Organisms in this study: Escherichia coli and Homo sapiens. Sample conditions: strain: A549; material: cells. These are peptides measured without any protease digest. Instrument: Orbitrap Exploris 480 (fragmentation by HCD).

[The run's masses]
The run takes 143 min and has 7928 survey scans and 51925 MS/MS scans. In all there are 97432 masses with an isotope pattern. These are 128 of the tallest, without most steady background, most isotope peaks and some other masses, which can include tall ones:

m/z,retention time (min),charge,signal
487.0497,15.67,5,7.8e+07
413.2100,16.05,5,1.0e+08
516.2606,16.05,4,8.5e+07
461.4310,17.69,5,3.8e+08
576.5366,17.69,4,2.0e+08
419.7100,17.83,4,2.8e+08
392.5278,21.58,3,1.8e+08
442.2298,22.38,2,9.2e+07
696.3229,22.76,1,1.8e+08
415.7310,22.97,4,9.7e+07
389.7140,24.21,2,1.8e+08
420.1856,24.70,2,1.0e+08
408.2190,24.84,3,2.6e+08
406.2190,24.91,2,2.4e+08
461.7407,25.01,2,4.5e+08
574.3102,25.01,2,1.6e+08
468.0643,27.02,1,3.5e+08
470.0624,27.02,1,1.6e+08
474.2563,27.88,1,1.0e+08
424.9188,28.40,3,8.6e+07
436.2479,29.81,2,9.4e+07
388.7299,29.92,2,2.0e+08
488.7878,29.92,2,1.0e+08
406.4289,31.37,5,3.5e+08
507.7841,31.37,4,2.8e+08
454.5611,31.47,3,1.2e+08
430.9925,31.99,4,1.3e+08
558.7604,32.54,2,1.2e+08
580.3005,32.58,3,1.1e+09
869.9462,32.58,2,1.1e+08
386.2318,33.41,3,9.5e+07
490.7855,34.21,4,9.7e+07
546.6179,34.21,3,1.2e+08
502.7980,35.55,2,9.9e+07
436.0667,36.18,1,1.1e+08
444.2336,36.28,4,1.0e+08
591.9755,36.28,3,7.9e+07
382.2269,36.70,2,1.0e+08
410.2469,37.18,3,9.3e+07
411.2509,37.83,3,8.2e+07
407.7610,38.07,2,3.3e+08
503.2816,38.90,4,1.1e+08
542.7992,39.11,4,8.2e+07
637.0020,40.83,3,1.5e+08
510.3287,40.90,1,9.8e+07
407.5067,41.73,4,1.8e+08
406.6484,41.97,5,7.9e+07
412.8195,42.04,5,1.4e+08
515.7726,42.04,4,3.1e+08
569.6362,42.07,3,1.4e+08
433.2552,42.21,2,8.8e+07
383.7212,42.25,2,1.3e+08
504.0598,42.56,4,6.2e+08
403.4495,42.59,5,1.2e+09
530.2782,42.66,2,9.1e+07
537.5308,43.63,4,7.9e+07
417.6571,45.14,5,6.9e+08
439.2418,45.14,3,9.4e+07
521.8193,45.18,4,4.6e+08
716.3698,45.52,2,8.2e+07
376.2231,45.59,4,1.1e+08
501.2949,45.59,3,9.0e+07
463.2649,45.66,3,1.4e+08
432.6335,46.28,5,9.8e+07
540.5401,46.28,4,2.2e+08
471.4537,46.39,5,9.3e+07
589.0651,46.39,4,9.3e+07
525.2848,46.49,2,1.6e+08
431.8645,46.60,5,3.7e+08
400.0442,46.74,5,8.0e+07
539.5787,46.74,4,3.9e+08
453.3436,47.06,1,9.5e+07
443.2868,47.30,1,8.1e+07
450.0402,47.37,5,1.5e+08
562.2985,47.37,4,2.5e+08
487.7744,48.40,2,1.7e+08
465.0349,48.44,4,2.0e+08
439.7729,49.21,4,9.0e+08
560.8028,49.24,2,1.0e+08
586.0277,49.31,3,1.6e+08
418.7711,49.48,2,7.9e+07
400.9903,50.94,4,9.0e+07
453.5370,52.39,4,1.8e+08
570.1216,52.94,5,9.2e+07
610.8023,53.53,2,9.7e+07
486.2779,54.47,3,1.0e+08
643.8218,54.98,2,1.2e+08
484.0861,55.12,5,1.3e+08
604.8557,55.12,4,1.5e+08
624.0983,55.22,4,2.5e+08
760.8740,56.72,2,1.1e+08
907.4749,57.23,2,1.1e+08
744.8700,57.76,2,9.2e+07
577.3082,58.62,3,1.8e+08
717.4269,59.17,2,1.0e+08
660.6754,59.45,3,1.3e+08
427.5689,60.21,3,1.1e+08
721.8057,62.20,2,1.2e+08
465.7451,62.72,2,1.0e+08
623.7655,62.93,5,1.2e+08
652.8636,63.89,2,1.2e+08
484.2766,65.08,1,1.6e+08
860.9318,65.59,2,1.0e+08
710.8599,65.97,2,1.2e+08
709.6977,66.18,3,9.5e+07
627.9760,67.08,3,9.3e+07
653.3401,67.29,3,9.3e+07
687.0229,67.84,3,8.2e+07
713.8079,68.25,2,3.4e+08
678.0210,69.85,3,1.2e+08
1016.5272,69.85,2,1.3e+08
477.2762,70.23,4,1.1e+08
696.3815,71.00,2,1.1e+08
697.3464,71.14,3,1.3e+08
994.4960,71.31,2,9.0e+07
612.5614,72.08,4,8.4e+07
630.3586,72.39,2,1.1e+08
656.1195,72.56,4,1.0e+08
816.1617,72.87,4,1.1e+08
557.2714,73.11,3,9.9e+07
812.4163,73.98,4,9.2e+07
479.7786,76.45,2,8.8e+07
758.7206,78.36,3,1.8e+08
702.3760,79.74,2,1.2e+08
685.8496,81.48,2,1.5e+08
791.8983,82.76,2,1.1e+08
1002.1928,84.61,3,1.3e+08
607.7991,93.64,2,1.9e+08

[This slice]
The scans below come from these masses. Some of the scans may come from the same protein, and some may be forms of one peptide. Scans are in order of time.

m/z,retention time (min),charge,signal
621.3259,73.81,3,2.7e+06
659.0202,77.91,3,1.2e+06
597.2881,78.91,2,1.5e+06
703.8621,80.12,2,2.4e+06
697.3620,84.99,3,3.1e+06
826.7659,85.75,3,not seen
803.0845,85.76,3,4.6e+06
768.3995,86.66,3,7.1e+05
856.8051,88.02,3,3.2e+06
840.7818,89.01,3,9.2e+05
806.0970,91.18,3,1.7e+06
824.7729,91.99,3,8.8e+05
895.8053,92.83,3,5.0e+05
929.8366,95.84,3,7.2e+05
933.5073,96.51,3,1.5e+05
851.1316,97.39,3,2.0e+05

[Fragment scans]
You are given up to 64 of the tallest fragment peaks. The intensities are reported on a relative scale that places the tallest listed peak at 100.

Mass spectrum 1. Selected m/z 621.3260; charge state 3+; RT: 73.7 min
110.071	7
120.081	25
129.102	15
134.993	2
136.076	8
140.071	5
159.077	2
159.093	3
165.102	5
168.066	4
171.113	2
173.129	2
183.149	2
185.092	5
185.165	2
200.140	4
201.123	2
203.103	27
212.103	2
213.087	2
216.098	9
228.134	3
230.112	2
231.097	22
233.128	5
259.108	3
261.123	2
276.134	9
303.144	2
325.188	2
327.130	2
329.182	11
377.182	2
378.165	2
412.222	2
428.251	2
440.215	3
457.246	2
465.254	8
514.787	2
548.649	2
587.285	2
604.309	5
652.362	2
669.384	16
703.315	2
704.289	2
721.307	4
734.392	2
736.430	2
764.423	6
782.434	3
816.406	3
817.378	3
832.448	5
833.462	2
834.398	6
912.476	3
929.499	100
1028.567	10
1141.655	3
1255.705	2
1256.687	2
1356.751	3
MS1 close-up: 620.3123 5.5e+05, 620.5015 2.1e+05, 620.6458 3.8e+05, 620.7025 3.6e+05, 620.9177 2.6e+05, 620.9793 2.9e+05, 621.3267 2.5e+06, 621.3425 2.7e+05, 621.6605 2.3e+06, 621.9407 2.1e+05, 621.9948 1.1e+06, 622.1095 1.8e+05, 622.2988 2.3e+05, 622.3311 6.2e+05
Rank 1: TEFQTNLVPYPRIHF
Estimated confidence: 99%
Next best: none found
Source protein: Tubulin alpha-1B chain (TUBA1B, P68363) (or a close relative)
Peak annotations:
929.499 y7
203.103 a2
120.081 Imm-F
231.097 b2
669.384 y5
329.182 int. TNL
1028.567 y8
216.098 int. TN
276.134 int. FQ
136.076 Imm-Y
465.254 y7(2+)
110.071 Imm-H
764.423 int. PYPRIH
834.398 b7
233.128 int. PY-CO
832.448 y6
200.140 int. NL-CO
721.307 b6
228.134 int. NL
912.476 y7-NH3
817.378 b7-NH3
1356.751 y11
1141.655 y9
261.123 int. PY
212.103 int. QT-H2O
457.246 int. VPYP
378.165 b3
652.362 y5-NH3
428.251 int. TNLV
1255.705 y10
213.087 b2-H2O
230.112 int. QT
303.144 y2
514.787 y8(2+)
377.182 int. FQT
704.289 b6-NH3
734.392 y12-NH3(2+)

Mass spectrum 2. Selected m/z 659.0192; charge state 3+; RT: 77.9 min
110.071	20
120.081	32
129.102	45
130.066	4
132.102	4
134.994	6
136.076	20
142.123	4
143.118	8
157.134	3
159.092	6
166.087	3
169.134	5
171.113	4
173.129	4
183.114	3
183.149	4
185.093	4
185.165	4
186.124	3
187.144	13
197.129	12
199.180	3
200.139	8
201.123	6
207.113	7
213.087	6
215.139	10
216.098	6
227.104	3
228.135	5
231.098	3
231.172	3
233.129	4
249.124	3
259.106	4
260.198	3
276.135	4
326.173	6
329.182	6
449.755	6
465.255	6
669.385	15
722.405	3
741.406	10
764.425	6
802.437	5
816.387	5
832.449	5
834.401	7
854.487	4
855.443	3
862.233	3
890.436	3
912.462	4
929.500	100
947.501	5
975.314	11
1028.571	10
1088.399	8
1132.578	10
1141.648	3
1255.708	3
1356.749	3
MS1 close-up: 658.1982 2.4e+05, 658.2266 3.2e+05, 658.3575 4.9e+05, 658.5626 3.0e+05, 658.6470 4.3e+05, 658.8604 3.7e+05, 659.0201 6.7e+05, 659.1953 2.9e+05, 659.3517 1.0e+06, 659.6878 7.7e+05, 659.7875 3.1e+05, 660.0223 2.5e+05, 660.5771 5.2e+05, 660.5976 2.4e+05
Compared with scan 1, the neutral mass is about 113.08 Da heavier. Shared peaks include scan 1's y5, y6, y7, y7(2+), y8, y9, y10 and y11. Moved by the same mass: that scan's b6 to 834.401 (b7 here).
Rank 1: LTEFQTNLVPYPRIHF
Estimated confidence: 99%
Next best: none found
Source protein: Tubulin alpha-1B chain (TUBA1B, P68363) (or a close relative)
Peak annotations:
929.500 y7
120.081 Imm-F
136.076 Imm-Y
110.071 Imm-H
669.385 y5
187.144 a2
197.129 b2-H2O
1028.571 y8
215.139 b2
200.139 int. NL-CO
834.401 b7
465.255 y7(2+)
213.087 int. TE-H2O
326.173 b3-H2O
216.098 int. TN
329.182 int. TNL
764.425 int. PYPRIH
832.449 y6
228.135 int. NL
816.387 b7-H2O
276.135 int. FQ
1141.648 y9
166.087 y1
1356.749 y11
1255.708 y10
231.098 int. TE

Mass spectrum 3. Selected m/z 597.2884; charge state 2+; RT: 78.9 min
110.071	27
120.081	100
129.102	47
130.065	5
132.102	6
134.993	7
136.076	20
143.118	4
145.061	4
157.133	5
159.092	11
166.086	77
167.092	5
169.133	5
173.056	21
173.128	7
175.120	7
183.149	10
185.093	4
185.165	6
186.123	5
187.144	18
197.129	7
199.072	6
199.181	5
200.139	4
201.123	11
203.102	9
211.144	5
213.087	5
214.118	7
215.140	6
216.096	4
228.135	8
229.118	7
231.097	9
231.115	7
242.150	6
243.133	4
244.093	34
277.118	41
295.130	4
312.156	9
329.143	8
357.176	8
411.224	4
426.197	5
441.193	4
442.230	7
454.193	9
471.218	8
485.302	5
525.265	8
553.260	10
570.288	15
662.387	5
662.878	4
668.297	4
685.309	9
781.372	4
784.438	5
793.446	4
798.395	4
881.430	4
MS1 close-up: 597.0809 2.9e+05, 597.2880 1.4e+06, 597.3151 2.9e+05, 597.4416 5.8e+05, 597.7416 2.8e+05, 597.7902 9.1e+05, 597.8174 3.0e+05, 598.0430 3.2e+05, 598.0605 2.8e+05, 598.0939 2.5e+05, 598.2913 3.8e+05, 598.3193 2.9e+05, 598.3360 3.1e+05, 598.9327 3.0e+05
Rank 1: DGALNVDLTEF
Estimated confidence: 99%
Next best: none found
Source protein: Tubulin alpha-1B chain (TUBA1B, P68363) (or a close relative)
Peak annotations:
120.081 Imm-F
166.086 y1
277.118 y2-H2O
244.093 b3
173.056 b2
187.144 int. LT-CO
570.288 b6
201.123 int. DL-CO
553.260 b6-NH3
454.193 b5-NH3
231.097 int. TE
685.309 b7
203.102 int. TE-CO
357.176 b4
329.143 int. NVD
228.135 int. LN
471.218 b5
214.118 int. NV
197.129 int. LT-H2O
442.230 int. LNVD
229.118 int. DL
242.150 int. GAL
215.140 int. LT
213.087 int. TE-H2O
186.123 int. NV-CO
167.092 y1 13C
145.061 a2
216.096 a3
881.430 b9-H2O
798.395 b8
781.372 b8-NH3
200.139 int. LN-CO
295.130 y2
668.297 b7-NH3

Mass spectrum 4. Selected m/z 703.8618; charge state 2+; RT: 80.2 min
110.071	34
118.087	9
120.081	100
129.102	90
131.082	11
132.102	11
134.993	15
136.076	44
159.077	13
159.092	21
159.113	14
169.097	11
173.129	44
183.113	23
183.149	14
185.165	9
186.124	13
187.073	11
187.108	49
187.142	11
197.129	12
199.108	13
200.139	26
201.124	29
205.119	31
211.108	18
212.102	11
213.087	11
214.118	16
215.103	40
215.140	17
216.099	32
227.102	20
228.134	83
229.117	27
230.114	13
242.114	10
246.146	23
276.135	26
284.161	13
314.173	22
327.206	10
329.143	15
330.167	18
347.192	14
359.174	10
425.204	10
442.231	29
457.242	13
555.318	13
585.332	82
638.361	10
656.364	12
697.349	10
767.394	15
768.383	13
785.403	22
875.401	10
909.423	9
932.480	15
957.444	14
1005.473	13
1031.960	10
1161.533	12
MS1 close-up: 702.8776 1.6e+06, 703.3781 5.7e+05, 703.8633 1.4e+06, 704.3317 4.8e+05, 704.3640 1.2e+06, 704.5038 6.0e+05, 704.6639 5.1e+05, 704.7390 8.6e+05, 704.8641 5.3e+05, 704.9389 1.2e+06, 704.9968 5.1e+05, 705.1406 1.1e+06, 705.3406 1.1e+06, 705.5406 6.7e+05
Rank 1: LNVDLTEFQTNL
Estimated confidence: 99%
Next best: none found
Source protein: Tubulin alpha-1B chain (TUBA1B, P68363) (or a close relative)
Peak annotations:
120.081 Imm-F
228.134 b2
442.231 b4
229.117 y2-NH3
200.139 a2
246.146 y2
785.403 b7
330.167 y3-NH3
211.108 b2-NH3
767.394 b7-H2O
932.480 b8
347.192 y3
555.318 b5
768.383 b7-NH3
457.242 y4-H2O
656.364 b6
132.102 y1
425.204 b4-NH3
638.361 b6-H2O
327.206 b3

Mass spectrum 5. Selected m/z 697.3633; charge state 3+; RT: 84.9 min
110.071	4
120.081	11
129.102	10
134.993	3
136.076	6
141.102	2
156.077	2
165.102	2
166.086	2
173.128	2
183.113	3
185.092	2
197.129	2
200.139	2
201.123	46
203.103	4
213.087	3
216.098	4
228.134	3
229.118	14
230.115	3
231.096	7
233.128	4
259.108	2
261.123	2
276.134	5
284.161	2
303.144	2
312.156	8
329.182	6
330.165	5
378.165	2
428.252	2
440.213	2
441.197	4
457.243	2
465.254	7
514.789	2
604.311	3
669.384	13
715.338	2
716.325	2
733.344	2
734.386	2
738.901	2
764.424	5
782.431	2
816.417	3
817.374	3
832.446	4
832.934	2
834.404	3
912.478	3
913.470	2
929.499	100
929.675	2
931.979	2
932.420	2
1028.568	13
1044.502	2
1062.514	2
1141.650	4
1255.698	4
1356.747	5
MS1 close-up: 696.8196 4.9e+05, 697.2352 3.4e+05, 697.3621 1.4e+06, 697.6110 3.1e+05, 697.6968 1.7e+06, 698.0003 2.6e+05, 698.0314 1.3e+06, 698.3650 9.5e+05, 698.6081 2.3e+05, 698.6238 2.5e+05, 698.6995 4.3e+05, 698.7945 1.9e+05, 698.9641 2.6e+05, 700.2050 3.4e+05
Relative to scan 2, the neutral mass is about 115.03 Da heavier. The peaks in common include that scan's y5, y6, y7, y7(2+), y8, y9, y10 and y11. Moved by the same mass: scan 2's b2 to 330.165 (b3 here).
Rank 1: DLTEFQTNLVPYPRIHF
Estimated confidence: 99%
Next best: none found
Source protein: Tubulin alpha-1B chain (TUBA1B, P68363) (or a close relative)
Peak annotations:
929.499 y7
201.123 a2
229.118 b2
669.384 y5
1028.568 y8
120.081 Imm-F
312.156 b3-H2O
231.096 int. TE
465.254 y7(2+)
329.182 int. TNL
136.076 Imm-Y
764.424 int. PYPRIH
276.134 int. FQ
1356.747 y11
330.165 b3
216.098 int. TN
110.071 Imm-H
1255.698 y10
832.446 y6
441.197 b4-H2O
203.103 int. TE-CO
233.128 int. PY-CO
1141.650 y9
817.374 b7-H2O
228.134 int. NL
213.087 int. TE-H2O
230.115 int. QT
912.478 y7-NH3
457.243 int. QTNL
716.325 b6-H2O
1062.514 b9
303.144 y2
734.386 y12-NH3(2+)
1044.502 b9-H2O
428.252 int. TNLV
197.129 int. VP
261.123 int. PY
200.139 int. NL-CO
166.086 y1
378.165 int. TEF
514.789 y8(2+)

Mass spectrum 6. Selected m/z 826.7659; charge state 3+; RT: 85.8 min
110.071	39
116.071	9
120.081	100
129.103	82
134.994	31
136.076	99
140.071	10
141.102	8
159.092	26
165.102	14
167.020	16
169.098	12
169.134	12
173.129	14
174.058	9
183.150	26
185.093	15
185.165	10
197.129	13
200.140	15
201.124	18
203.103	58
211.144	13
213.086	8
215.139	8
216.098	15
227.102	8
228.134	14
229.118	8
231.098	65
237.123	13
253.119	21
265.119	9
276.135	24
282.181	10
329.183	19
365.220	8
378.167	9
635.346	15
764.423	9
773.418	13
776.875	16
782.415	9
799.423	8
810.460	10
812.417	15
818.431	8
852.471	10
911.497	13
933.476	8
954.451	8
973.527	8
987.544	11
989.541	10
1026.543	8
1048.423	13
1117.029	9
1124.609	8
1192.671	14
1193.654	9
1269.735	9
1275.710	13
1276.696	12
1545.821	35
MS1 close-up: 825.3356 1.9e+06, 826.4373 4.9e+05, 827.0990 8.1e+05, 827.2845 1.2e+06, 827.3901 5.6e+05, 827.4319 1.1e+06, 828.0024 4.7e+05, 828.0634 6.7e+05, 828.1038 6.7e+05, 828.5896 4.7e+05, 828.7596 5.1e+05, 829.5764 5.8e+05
Relative to scan 1, this peptide measures about 616.32 Da heavier. Shared peaks include scan 1's b2 and b3. Shifted by that mass, divided by the ion's charge: scan 1's y7 to 1545.821 (y13 here), y7(2+) to 773.418 (y13(2+) here).
Rank 1: TEFQTNLVPYPRIHFPLATYA
Estimated confidence: 90%
Next best: none found
Source protein: Tubulin alpha-1B chain (TUBA1B, P68363) (or a close relative)
Peak annotations:
120.081 Imm-F
136.076 Imm-Y
231.098 b2
203.103 a2
110.071 Imm-H
1545.821 y13
183.150 int. PL-CO
276.135 int. FQ
253.119 y2
329.183 int. TNL
635.346 y6
216.098 int. TN
200.140 int. NL-CO
228.134 int. NL
237.123 int. TY-CO
211.144 int. PL
773.418 y13(2+)
197.129 int. VP
169.134 int. VP-CO
282.181 int. PLA
764.423 y13-H2O(2+)
378.167 b3
782.415 y7
265.119 int. TY
213.086 b2-H2O
933.476 b8
1124.609 y19(2+)

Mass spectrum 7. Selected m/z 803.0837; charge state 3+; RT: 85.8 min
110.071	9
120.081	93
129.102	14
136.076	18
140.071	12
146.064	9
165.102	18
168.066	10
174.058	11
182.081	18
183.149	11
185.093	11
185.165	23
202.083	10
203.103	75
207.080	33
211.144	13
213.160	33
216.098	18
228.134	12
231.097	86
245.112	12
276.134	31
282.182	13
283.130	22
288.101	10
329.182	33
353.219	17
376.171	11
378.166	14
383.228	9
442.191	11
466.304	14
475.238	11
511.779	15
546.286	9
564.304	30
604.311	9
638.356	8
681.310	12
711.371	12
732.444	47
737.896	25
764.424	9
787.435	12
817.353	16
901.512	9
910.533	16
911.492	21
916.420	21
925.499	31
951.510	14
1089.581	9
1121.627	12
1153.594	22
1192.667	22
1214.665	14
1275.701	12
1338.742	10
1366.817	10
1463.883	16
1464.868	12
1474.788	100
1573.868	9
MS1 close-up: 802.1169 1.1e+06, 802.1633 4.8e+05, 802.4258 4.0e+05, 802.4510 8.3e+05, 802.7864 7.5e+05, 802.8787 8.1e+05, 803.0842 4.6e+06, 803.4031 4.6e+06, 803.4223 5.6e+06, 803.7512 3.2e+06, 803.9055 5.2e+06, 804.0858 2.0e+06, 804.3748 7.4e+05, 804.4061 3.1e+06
Relative to scan 6, the neutral mass is about 71.05 Da lighter. Recurring here: that scan's b2 and b3. Moved by the same mass, divided by the ion's charge: that scan's y6 to 564.304 (y5 here), y7 to 711.371 (y6 here), y13 to 1474.788 (y12 here), y13(2+) to 737.896 (y12(2+) here).
Rank 1: TEFQTNLVPYPRIHFPLATY
Estimated confidence: 99%
Next best: none found
Source protein: Tubulin alpha-1B chain (TUBA1B, P68363) (or a close relative)
Peak annotations:
1474.788 y12
120.081 Imm-F
231.097 b2
203.103 a2
329.182 int. TNL
213.160 int. LV
276.134 int. FQ
564.304 y5
737.896 y12(2+)
185.165 int. LV-CO
1153.594 y19(2+)
283.130 y2
136.076 Imm-Y
182.081 y1
216.098 int. TN
951.510 y16(2+)
378.166 b3
1214.665 y10
211.144 int. PL
282.182 int. PLA
711.371 y6
787.435 y13(2+)
228.134 int. NL
183.149 int. PL-CO
1573.868 y13
764.424 int. PYPRIH
110.071 Imm-H
546.286 y5-H2O
383.228 int. PLAT

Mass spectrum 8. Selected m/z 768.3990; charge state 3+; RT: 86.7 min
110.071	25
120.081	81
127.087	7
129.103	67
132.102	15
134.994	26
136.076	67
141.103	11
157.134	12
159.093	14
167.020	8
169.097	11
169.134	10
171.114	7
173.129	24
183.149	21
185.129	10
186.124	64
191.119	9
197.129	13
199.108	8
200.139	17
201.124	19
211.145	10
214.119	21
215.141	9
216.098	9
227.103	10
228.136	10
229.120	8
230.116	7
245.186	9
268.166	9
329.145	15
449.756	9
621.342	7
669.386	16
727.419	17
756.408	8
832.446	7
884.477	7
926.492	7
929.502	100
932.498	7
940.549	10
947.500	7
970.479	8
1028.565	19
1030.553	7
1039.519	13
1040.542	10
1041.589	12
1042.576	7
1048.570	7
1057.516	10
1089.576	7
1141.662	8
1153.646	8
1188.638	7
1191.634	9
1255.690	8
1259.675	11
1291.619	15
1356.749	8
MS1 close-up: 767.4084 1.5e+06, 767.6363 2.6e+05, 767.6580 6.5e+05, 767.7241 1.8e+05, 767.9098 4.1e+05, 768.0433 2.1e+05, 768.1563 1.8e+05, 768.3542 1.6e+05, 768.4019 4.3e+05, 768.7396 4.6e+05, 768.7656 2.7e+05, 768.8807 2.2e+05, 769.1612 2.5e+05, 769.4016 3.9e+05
Compared with scan 5, the neutral mass is about 213.11 Da heavier. Shared peaks include scan 5's y5, y6, y7, y8, y9, y10 and y11.
Rank 1: NVDLTEFQTNLVPYPRIHF
Estimated confidence: 99%
Next best: none found
Source protein: Tubulin alpha-1B chain (TUBA1B, P68363) (or a close relative)
Peak annotations:
929.502 y7
120.081 Imm-F
136.076 Imm-Y
186.124 a2
110.071 Imm-H
214.119 b2
201.124 int. DL-CO
1028.565 y8
200.139 int. NL-CO
669.386 y5
329.145 b3
197.129 int. VP
169.134 int. VP-CO
228.136 int. NL
215.141 int. LT
216.098 int. TN
229.120 int. DL
1255.690 y10
1141.662 y9
1356.749 y11
230.116 int. QT
832.446 y6

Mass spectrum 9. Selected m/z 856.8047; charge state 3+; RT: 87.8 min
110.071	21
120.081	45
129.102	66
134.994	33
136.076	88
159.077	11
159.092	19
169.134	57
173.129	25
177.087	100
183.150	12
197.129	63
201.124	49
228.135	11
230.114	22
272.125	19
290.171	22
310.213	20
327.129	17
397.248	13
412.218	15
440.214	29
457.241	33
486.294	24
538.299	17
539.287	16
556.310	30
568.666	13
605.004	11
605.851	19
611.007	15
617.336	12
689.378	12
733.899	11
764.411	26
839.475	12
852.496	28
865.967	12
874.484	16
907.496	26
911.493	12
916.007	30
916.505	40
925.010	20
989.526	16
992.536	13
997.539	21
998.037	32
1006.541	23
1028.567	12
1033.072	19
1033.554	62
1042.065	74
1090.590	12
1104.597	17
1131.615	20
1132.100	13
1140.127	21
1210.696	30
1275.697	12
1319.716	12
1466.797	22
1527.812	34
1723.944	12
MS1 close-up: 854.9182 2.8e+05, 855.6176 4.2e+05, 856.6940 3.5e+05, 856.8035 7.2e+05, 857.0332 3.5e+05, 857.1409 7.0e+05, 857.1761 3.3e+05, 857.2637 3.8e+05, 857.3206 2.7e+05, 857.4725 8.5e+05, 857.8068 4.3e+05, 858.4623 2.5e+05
Rank 1: QTNLVPYPRIHFPLATYAPVISA
Estimated confidence: 99%
Next best: none found
Source protein: Tubulin alpha-1B chain (TUBA1B, P68363) (or a close relative)
Peak annotations:
177.087 y2
136.076 Imm-Y
1042.065 b18(2+)
197.129 int. VP
1033.554 b18-NH3(2+)
169.134 int. VP-CO
201.124 int. IS
120.081 Imm-F
916.505 b16-NH3(2+)
457.241 b4
998.037 b17-NH3(2+)
556.310 b5
916.007 b16-H2O(2+)
440.214 b4-NH3
173.129 int. IS-CO
486.294 y5
1006.541 b17(2+)
230.114 b2
290.171 y3
1466.797 b12
110.071 Imm-H
1140.127 b20(2+)
997.539 b17-H2O(2+)
1131.615 b20-NH3(2+)
310.213 int. LVP
925.010 b16(2+)
327.129 b3-NH3
538.299 b5-H2O
874.484 b15(2+)
539.287 b5-NH3
397.248 int. PVIS
1090.590 b19(2+)
1319.716 b11
865.967 b15-NH3(2+)
159.077 y2-H2O
733.899 b12(2+)
228.135 int. NL

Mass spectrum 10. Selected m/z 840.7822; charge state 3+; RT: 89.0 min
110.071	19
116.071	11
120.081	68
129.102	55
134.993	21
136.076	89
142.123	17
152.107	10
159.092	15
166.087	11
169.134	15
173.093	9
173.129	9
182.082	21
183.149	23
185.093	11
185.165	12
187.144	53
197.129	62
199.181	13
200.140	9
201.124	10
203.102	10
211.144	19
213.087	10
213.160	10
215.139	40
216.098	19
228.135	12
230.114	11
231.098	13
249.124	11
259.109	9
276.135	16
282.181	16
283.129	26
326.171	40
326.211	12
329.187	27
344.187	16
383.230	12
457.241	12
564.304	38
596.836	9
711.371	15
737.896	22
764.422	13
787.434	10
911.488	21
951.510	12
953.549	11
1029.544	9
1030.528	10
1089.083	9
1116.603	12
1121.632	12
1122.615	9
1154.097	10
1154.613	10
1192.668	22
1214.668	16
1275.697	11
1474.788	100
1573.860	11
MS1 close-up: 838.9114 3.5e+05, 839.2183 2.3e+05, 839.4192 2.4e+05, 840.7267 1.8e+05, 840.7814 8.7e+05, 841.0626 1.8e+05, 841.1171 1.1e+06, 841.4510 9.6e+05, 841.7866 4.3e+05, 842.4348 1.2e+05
Relative to scan 7, the neutral mass is about 113.10 Da heavier. Recurring here: scan 7's y5, y6, y10, y12, y12(2+), y13, y13(2+) and y16(2+). Shifted by that mass: that scan's b2 to 344.187 (b3 here).
Rank 1: LTEFQTNLVPYPRIHFPLATY
Estimated confidence: 99%
Next best: none found
Source protein: Tubulin alpha-1B chain (TUBA1B, P68363) (or a close relative)
Peak annotations:
1474.788 y12
136.076 Imm-Y
120.081 Imm-F
197.129 b2-H2O
187.144 a2
326.171 b3-H2O
215.139 b2
564.304 y5
283.129 y2
183.149 int. PL-CO
737.896 y12(2+)
182.082 y1
216.098 int. TN
110.071 Imm-H
211.144 int. PL
276.135 int. FQ
282.181 int. PLA
344.187 b3
1214.668 y10
711.371 y6
231.098 int. TE
764.422 int. PYPRIH
457.241 int. QTNL
185.165 int. LV-CO
951.510 y16(2+)
228.135 int. NL
383.230 int. PLAT
230.114 int. QT
1573.860 y13
787.434 y13(2+)
203.102 int. TE-CO
213.087 int. TE-H2O
213.160 int. LV
1089.083 y18(2+)
200.140 int. NL-CO
173.093 int. AT

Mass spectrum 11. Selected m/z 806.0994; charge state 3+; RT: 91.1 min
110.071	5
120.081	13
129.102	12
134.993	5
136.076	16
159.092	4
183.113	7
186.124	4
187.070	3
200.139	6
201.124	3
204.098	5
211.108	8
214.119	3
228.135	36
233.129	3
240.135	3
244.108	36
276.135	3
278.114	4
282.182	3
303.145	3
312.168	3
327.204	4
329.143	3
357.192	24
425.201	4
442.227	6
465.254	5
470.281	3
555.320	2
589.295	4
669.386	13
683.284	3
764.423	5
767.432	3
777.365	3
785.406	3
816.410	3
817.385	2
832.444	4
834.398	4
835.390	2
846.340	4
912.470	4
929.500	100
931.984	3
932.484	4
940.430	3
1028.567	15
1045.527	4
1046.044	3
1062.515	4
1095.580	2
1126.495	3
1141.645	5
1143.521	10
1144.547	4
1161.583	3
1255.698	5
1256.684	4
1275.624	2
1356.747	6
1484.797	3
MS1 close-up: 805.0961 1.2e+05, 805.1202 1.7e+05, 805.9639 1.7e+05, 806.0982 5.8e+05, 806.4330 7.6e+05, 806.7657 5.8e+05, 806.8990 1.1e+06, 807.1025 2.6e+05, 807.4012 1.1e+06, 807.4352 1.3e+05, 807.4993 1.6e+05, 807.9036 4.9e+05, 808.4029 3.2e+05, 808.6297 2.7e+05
Against scan 8, the neutral mass is about 113.10 Da heavier. Shared peaks include scan 8's y5, y6, y7, y8, y9, y10 and y11.
Rank 1: LNVDLTEFQTNLVPYPRIHF
Estimated confidence: 90%
Next best: none found
Source protein: Tubulin alpha-1B chain (TUBA1B, P68363) (or a close relative)
Peak annotations:
929.500 y7
228.135 b2
136.076 Imm-Y
1028.567 y8
669.386 y5
120.081 Imm-F
211.108 b2-NH3
1356.747 y11
442.227 b4
200.139 a2
110.071 Imm-H
1255.698 y10
465.254 y7(2+)
1141.645 y9
764.423 int. PYPRIH
932.484 b8
186.124 int. NV-CO
327.204 b3
832.444 y6
912.470 y7-NH3
1144.547 b10-NH3
425.201 b4-NH3
1045.527 y17(2+)
785.406 b7
276.135 int. FQ
1161.583 b10
214.119 int. NV
303.145 y2
1484.797 y12
555.320 b5
1275.624 b11

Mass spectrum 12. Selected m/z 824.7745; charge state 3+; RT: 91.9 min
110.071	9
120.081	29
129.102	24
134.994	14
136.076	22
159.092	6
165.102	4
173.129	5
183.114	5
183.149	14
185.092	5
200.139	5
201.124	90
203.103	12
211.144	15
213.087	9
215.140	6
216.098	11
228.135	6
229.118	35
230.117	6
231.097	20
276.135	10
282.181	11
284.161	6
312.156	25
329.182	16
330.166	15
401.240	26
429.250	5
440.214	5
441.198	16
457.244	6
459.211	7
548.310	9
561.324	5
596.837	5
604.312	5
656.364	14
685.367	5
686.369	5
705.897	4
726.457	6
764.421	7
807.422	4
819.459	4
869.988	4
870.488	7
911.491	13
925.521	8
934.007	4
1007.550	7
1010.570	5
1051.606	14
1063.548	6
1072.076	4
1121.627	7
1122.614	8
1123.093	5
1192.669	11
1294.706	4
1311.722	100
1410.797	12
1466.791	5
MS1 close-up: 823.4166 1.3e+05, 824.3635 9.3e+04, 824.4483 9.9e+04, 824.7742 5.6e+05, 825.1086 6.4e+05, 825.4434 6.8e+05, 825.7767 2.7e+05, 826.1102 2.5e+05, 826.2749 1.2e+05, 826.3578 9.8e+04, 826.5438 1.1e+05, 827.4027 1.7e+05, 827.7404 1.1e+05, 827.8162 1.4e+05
Relative to scan 5, the neutral mass is about 382.23 Da heavier. The peaks in common include that scan's b2 and b3. Shifted by that mass, divided by the ion's charge: that scan's y1 to 548.310 (y5 here), y2 to 685.367 (y6 here), y5 to 1051.606 (y9 here), y7 to 1311.722 (y11 here), y7(2+) to 656.364 (y11(2+) here).
Rank 1: DLTEFQTNLVPYPRIHFPLAT
Estimated confidence: 90%
Next best: none found
Source protein: Tubulin alpha-1B chain (TUBA1B, P68363) (or a close relative)
Peak annotations:
1311.722 y11
201.124 a2
229.118 b2
120.081 Imm-F
401.240 y4
312.156 b3-H2O
136.076 Imm-Y
231.097 int. TE
441.198 b4-H2O
329.182 int. TNL
211.144 int. PL
330.166 b3
1051.606 y9
656.364 y11(2+)
183.149 int. PL-CO
203.103 int. TE-CO
1410.797 y12
216.098 int. TN
282.181 int. PLA
276.135 int. FQ
213.087 int. TE-H2O
110.071 Imm-H
548.310 y5
459.211 b4
1007.550 y17(2+)
870.488 y15(2+) 13C
764.421 int. PYPRIH
228.135 int. NL
215.140 int. LT
1063.548 y18-NH3(2+)
457.244 int. QTNL
200.139 int. NL-CO
429.250 int. FPLA
685.367 y6
869.988 y15(2+)
1072.076 y18(2+)
819.459 y14(2+)
1294.706 y11-NH3
934.007 y16(2+)
705.897 y12(2+)

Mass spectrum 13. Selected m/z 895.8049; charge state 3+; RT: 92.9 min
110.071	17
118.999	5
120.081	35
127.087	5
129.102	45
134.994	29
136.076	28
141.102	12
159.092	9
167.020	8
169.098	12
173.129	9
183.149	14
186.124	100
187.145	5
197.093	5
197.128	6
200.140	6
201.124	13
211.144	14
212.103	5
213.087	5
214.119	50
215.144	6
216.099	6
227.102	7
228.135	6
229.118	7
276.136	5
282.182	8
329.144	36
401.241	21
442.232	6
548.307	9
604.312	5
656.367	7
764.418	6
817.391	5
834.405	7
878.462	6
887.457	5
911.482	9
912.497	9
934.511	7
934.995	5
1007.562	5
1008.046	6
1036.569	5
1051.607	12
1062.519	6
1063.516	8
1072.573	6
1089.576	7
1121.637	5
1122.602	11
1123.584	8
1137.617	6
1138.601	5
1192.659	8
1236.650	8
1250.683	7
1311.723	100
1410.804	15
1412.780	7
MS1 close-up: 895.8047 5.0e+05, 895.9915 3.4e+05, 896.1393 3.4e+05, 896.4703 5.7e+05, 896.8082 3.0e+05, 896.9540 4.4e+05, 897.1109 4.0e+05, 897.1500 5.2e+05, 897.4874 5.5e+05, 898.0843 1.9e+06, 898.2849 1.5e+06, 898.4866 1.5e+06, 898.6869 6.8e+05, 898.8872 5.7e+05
Against scan 12, the neutral mass is about 213.09 Da heavier. The peaks in common include that scan's y4, y5, y9, y11, y11(2+), y12 and y17(2+).
Rank 1: NVDLTEFQTNLVPYPRIHFPLAT
Estimated confidence: 90%
Next best: none found
Source protein: Tubulin alpha-1B chain (TUBA1B, P68363) (or a close relative)
Peak annotations:
186.124 a2
1311.723 y11
214.119 b2
329.144 b3
120.081 Imm-F
136.076 Imm-Y
401.241 y4
110.071 Imm-H
1410.804 y12
211.144 int. PL
183.149 int. PL-CO
201.124 int. DL-CO
1051.607 y9
1122.602 y19(2+)
548.307 y5
1236.650 y21(2+)
282.182 int. PLA
229.118 int. DL
656.367 y11(2+)
764.418 int. PYPRIH
228.135 int. NL
442.232 b4
216.099 int. TN
200.140 int. NL-CO
197.128 int. VP
1007.562 y17(2+)
197.093 b2-NH3
276.136 int. FQ

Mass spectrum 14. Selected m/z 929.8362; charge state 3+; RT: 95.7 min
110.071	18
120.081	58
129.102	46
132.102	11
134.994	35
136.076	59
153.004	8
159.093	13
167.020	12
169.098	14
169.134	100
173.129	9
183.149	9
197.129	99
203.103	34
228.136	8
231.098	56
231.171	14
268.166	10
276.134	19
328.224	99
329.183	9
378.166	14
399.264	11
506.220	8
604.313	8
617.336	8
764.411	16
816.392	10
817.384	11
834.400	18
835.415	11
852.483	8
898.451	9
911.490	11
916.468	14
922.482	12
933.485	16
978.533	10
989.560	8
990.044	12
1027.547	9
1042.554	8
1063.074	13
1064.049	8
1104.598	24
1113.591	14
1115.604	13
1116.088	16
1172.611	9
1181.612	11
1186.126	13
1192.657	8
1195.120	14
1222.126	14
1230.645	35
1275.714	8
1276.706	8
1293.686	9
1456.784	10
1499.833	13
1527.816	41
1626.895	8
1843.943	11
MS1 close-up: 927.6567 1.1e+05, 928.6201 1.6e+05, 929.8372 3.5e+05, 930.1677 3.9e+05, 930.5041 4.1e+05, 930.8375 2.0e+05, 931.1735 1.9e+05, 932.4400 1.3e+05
Against scan 1, this peptide measures about 925.53 Da heavier. The peaks in common include scan 1's b2, b3 and b7.
Rank 1: TEFQTNLVPYPRIHFPLATYAPVI
Estimated confidence: 99%
Next best: none found
Source protein: Tubulin alpha-1B chain (TUBA1B, P68363) (or a close relative)
Peak annotations:
169.134 int. VP-CO
197.129 int. VP
328.224 y3
136.076 Imm-Y
120.081 Imm-F
231.098 b2
1230.645 b21(2+)
203.103 a2
276.134 int. FQ
110.071 Imm-H
834.400 b7
231.171 y2
378.166 b3
169.098 int. AP
1195.120 b20(2+)
1113.591 b19(2+)
1222.126 b21-NH3(2+)
1063.074 b18(2+)
1186.126 b20-H2O(2+)
922.482 b15(2+)
399.264 y4
1843.943 b15
132.102 y1
268.166 int. APV
816.392 b7-H2O
1027.547 b17(2+)
329.183 int. TNL
506.220 b4
228.136 int. NL

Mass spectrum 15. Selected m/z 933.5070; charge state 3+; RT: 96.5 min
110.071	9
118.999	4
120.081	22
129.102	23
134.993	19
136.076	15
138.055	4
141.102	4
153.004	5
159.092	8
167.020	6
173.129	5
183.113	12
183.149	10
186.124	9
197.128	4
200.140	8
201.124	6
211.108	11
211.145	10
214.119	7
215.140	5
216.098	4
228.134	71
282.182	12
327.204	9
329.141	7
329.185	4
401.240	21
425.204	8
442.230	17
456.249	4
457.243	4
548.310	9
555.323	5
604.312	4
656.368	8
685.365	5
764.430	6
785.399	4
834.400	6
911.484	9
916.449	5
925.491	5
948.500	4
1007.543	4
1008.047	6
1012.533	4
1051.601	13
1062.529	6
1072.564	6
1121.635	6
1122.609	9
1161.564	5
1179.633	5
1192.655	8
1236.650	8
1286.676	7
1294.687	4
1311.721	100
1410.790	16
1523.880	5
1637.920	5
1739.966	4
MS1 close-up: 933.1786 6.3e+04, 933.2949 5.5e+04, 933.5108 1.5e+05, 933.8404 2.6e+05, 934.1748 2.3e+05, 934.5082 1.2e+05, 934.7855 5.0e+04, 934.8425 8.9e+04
Against scan 13, the neutral mass is about 113.11 Da heavier. Recurring here: that scan's y4, y5, y9, y11, y12, y17(2+), y19(2+) and y21(2+).
Rank 1: LNVDLTEFQTNLVPYPRIHFPLAT
Estimated confidence: 90%
Next best: none found
Source protein: Tubulin alpha-1B chain (TUBA1B, P68363) (or a close relative)
Peak annotations:
1311.721 y11
228.134 b2
120.081 Imm-F
401.240 y4
442.230 b4
1410.790 y12
136.076 Imm-Y
1051.601 y9
282.182 int. PLA
211.108 b2-NH3
183.149 int. PL-CO
211.145 int. PL
327.204 b3
1122.609 y19(2+)
110.071 Imm-H
548.310 y5
186.124 int. NV-CO
656.368 b6
1236.650 y21(2+)
200.140 a2
425.204 b4-NH3
214.119 int. NV
1008.047 y17(2+) 13C
1637.920 y14
925.491 y16-NH3(2+)
1523.880 y13
1161.564 b10
555.323 b5
215.140 int. LT
685.365 y6
197.128 int. VP
216.098 int. TN
785.399 b7
1294.687 y11-NH3
1007.543 y17(2+)
457.243 int. QTNL

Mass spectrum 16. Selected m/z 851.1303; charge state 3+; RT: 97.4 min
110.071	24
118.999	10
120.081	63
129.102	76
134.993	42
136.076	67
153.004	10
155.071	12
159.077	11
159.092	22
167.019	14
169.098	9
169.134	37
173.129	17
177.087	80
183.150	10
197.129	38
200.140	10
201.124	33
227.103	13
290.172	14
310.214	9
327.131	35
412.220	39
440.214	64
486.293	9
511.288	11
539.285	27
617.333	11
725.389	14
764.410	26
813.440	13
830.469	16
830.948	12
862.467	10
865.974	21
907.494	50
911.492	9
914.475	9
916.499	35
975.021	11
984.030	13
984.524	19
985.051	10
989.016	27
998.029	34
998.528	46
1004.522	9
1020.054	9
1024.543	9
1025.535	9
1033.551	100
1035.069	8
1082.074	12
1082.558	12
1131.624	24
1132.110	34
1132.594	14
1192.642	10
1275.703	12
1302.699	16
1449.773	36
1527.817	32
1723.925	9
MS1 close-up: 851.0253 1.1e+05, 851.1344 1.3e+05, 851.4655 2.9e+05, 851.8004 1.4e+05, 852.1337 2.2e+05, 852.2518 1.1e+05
Against scan 9, the neutral mass is about 17.02 Da lighter. Shared peaks include that scan's y2, y3 and y5. Shifted by that mass, divided by the ion's charge: scan 9's b4 to 440.214, b5 to 539.285, b11 to 1302.699, b12 to 1449.773, b12(2+) to 725.389.
Rank 1: [Gln->pyro-Glu]-QTNLVPYPRIHFPLATYAPVISA
Estimated confidence: 99%
Next best: none found
Source protein: Tubulin alpha-1B chain (TUBA1B, P68363) (or a close relative)
Peak annotations:
1033.551 b18(2+)
177.087 y2
136.076 Imm-Y
440.214 b4
120.081 Imm-F
907.494 b16-H2O(2+)
998.528 b17(2+) 13C
412.220 a4
197.129 int. VP
169.134 int. VP-CO
1449.773 b12
916.499 b16(2+)
327.131 b3
998.029 b17(2+)
201.124 int. IS
539.285 b5
989.016 b17-H2O(2+)
110.071 Imm-H
865.974 b15(2+)
173.129 int. IS-CO
1302.699 b11
290.172 y3
725.389 b12(2+)
1082.074 b19(2+)
511.288 a5
617.333 int. PLATYA
159.077 y2-H2O
169.098 int. AP
486.293 y5
1024.543 b18-H2O(2+)
310.214 int. LVP

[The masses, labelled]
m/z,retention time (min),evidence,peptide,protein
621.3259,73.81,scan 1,TEFQTNLVPYPRIHF,TUBA1B (or a close relative)
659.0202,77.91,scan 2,LTEFQTNLVPYPRIHF,TUBA1B (or a close relative)
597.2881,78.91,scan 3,DGALNVDLTEF,TUBA1B (or a close relative)
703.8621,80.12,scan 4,LNVDLTEFQTNL,TUBA1B (or a close relative)
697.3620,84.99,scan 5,DLTEFQTNLVPYPRIHF,TUBA1B (or a close relative)
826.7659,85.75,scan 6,TEFQTNLVPYPRIHFPLATYA,TUBA1B (or a close relative)
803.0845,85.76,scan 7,TEFQTNLVPYPRIHFPLATY,TUBA1B (or a close relative)
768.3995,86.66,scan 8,NVDLTEFQTNLVPYPRIHF,TUBA1B (or a close relative)
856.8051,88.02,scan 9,QTNLVPYPRIHFPLATYAPVISA,TUBA1B (or a close relative)
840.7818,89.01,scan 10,LTEFQTNLVPYPRIHFPLATY,TUBA1B (or a close relative)
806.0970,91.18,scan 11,LNVDLTEFQTNLVPYPRIHF,TUBA1B (or a close relative)
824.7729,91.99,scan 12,DLTEFQTNLVPYPRIHFPLAT,TUBA1B (or a close relative)
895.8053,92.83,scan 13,NVDLTEFQTNLVPYPRIHFPLAT,TUBA1B (or a close relative)
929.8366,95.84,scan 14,TEFQTNLVPYPRIHFPLATYAPVI,TUBA1B (or a close relative)
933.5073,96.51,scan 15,LNVDLTEFQTNLVPYPRIHFPLAT,TUBA1B (or a close relative)
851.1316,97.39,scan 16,[Gln->pyro-Glu]-QTNLVPYPRIHFPLATYAPVISA,TUBA1B (or a close relative)

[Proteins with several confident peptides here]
- Scans 1, 2, 3, 4, 5, 6, 7, 8, 9, 10, 11, 12, 13, 14, 15 and 16: 15 peptides of Tubulin alpha-1B chain (TUBA1B, P68363). These scans cover residues 245-278 of its 451 residues. Each could also come from a close relative.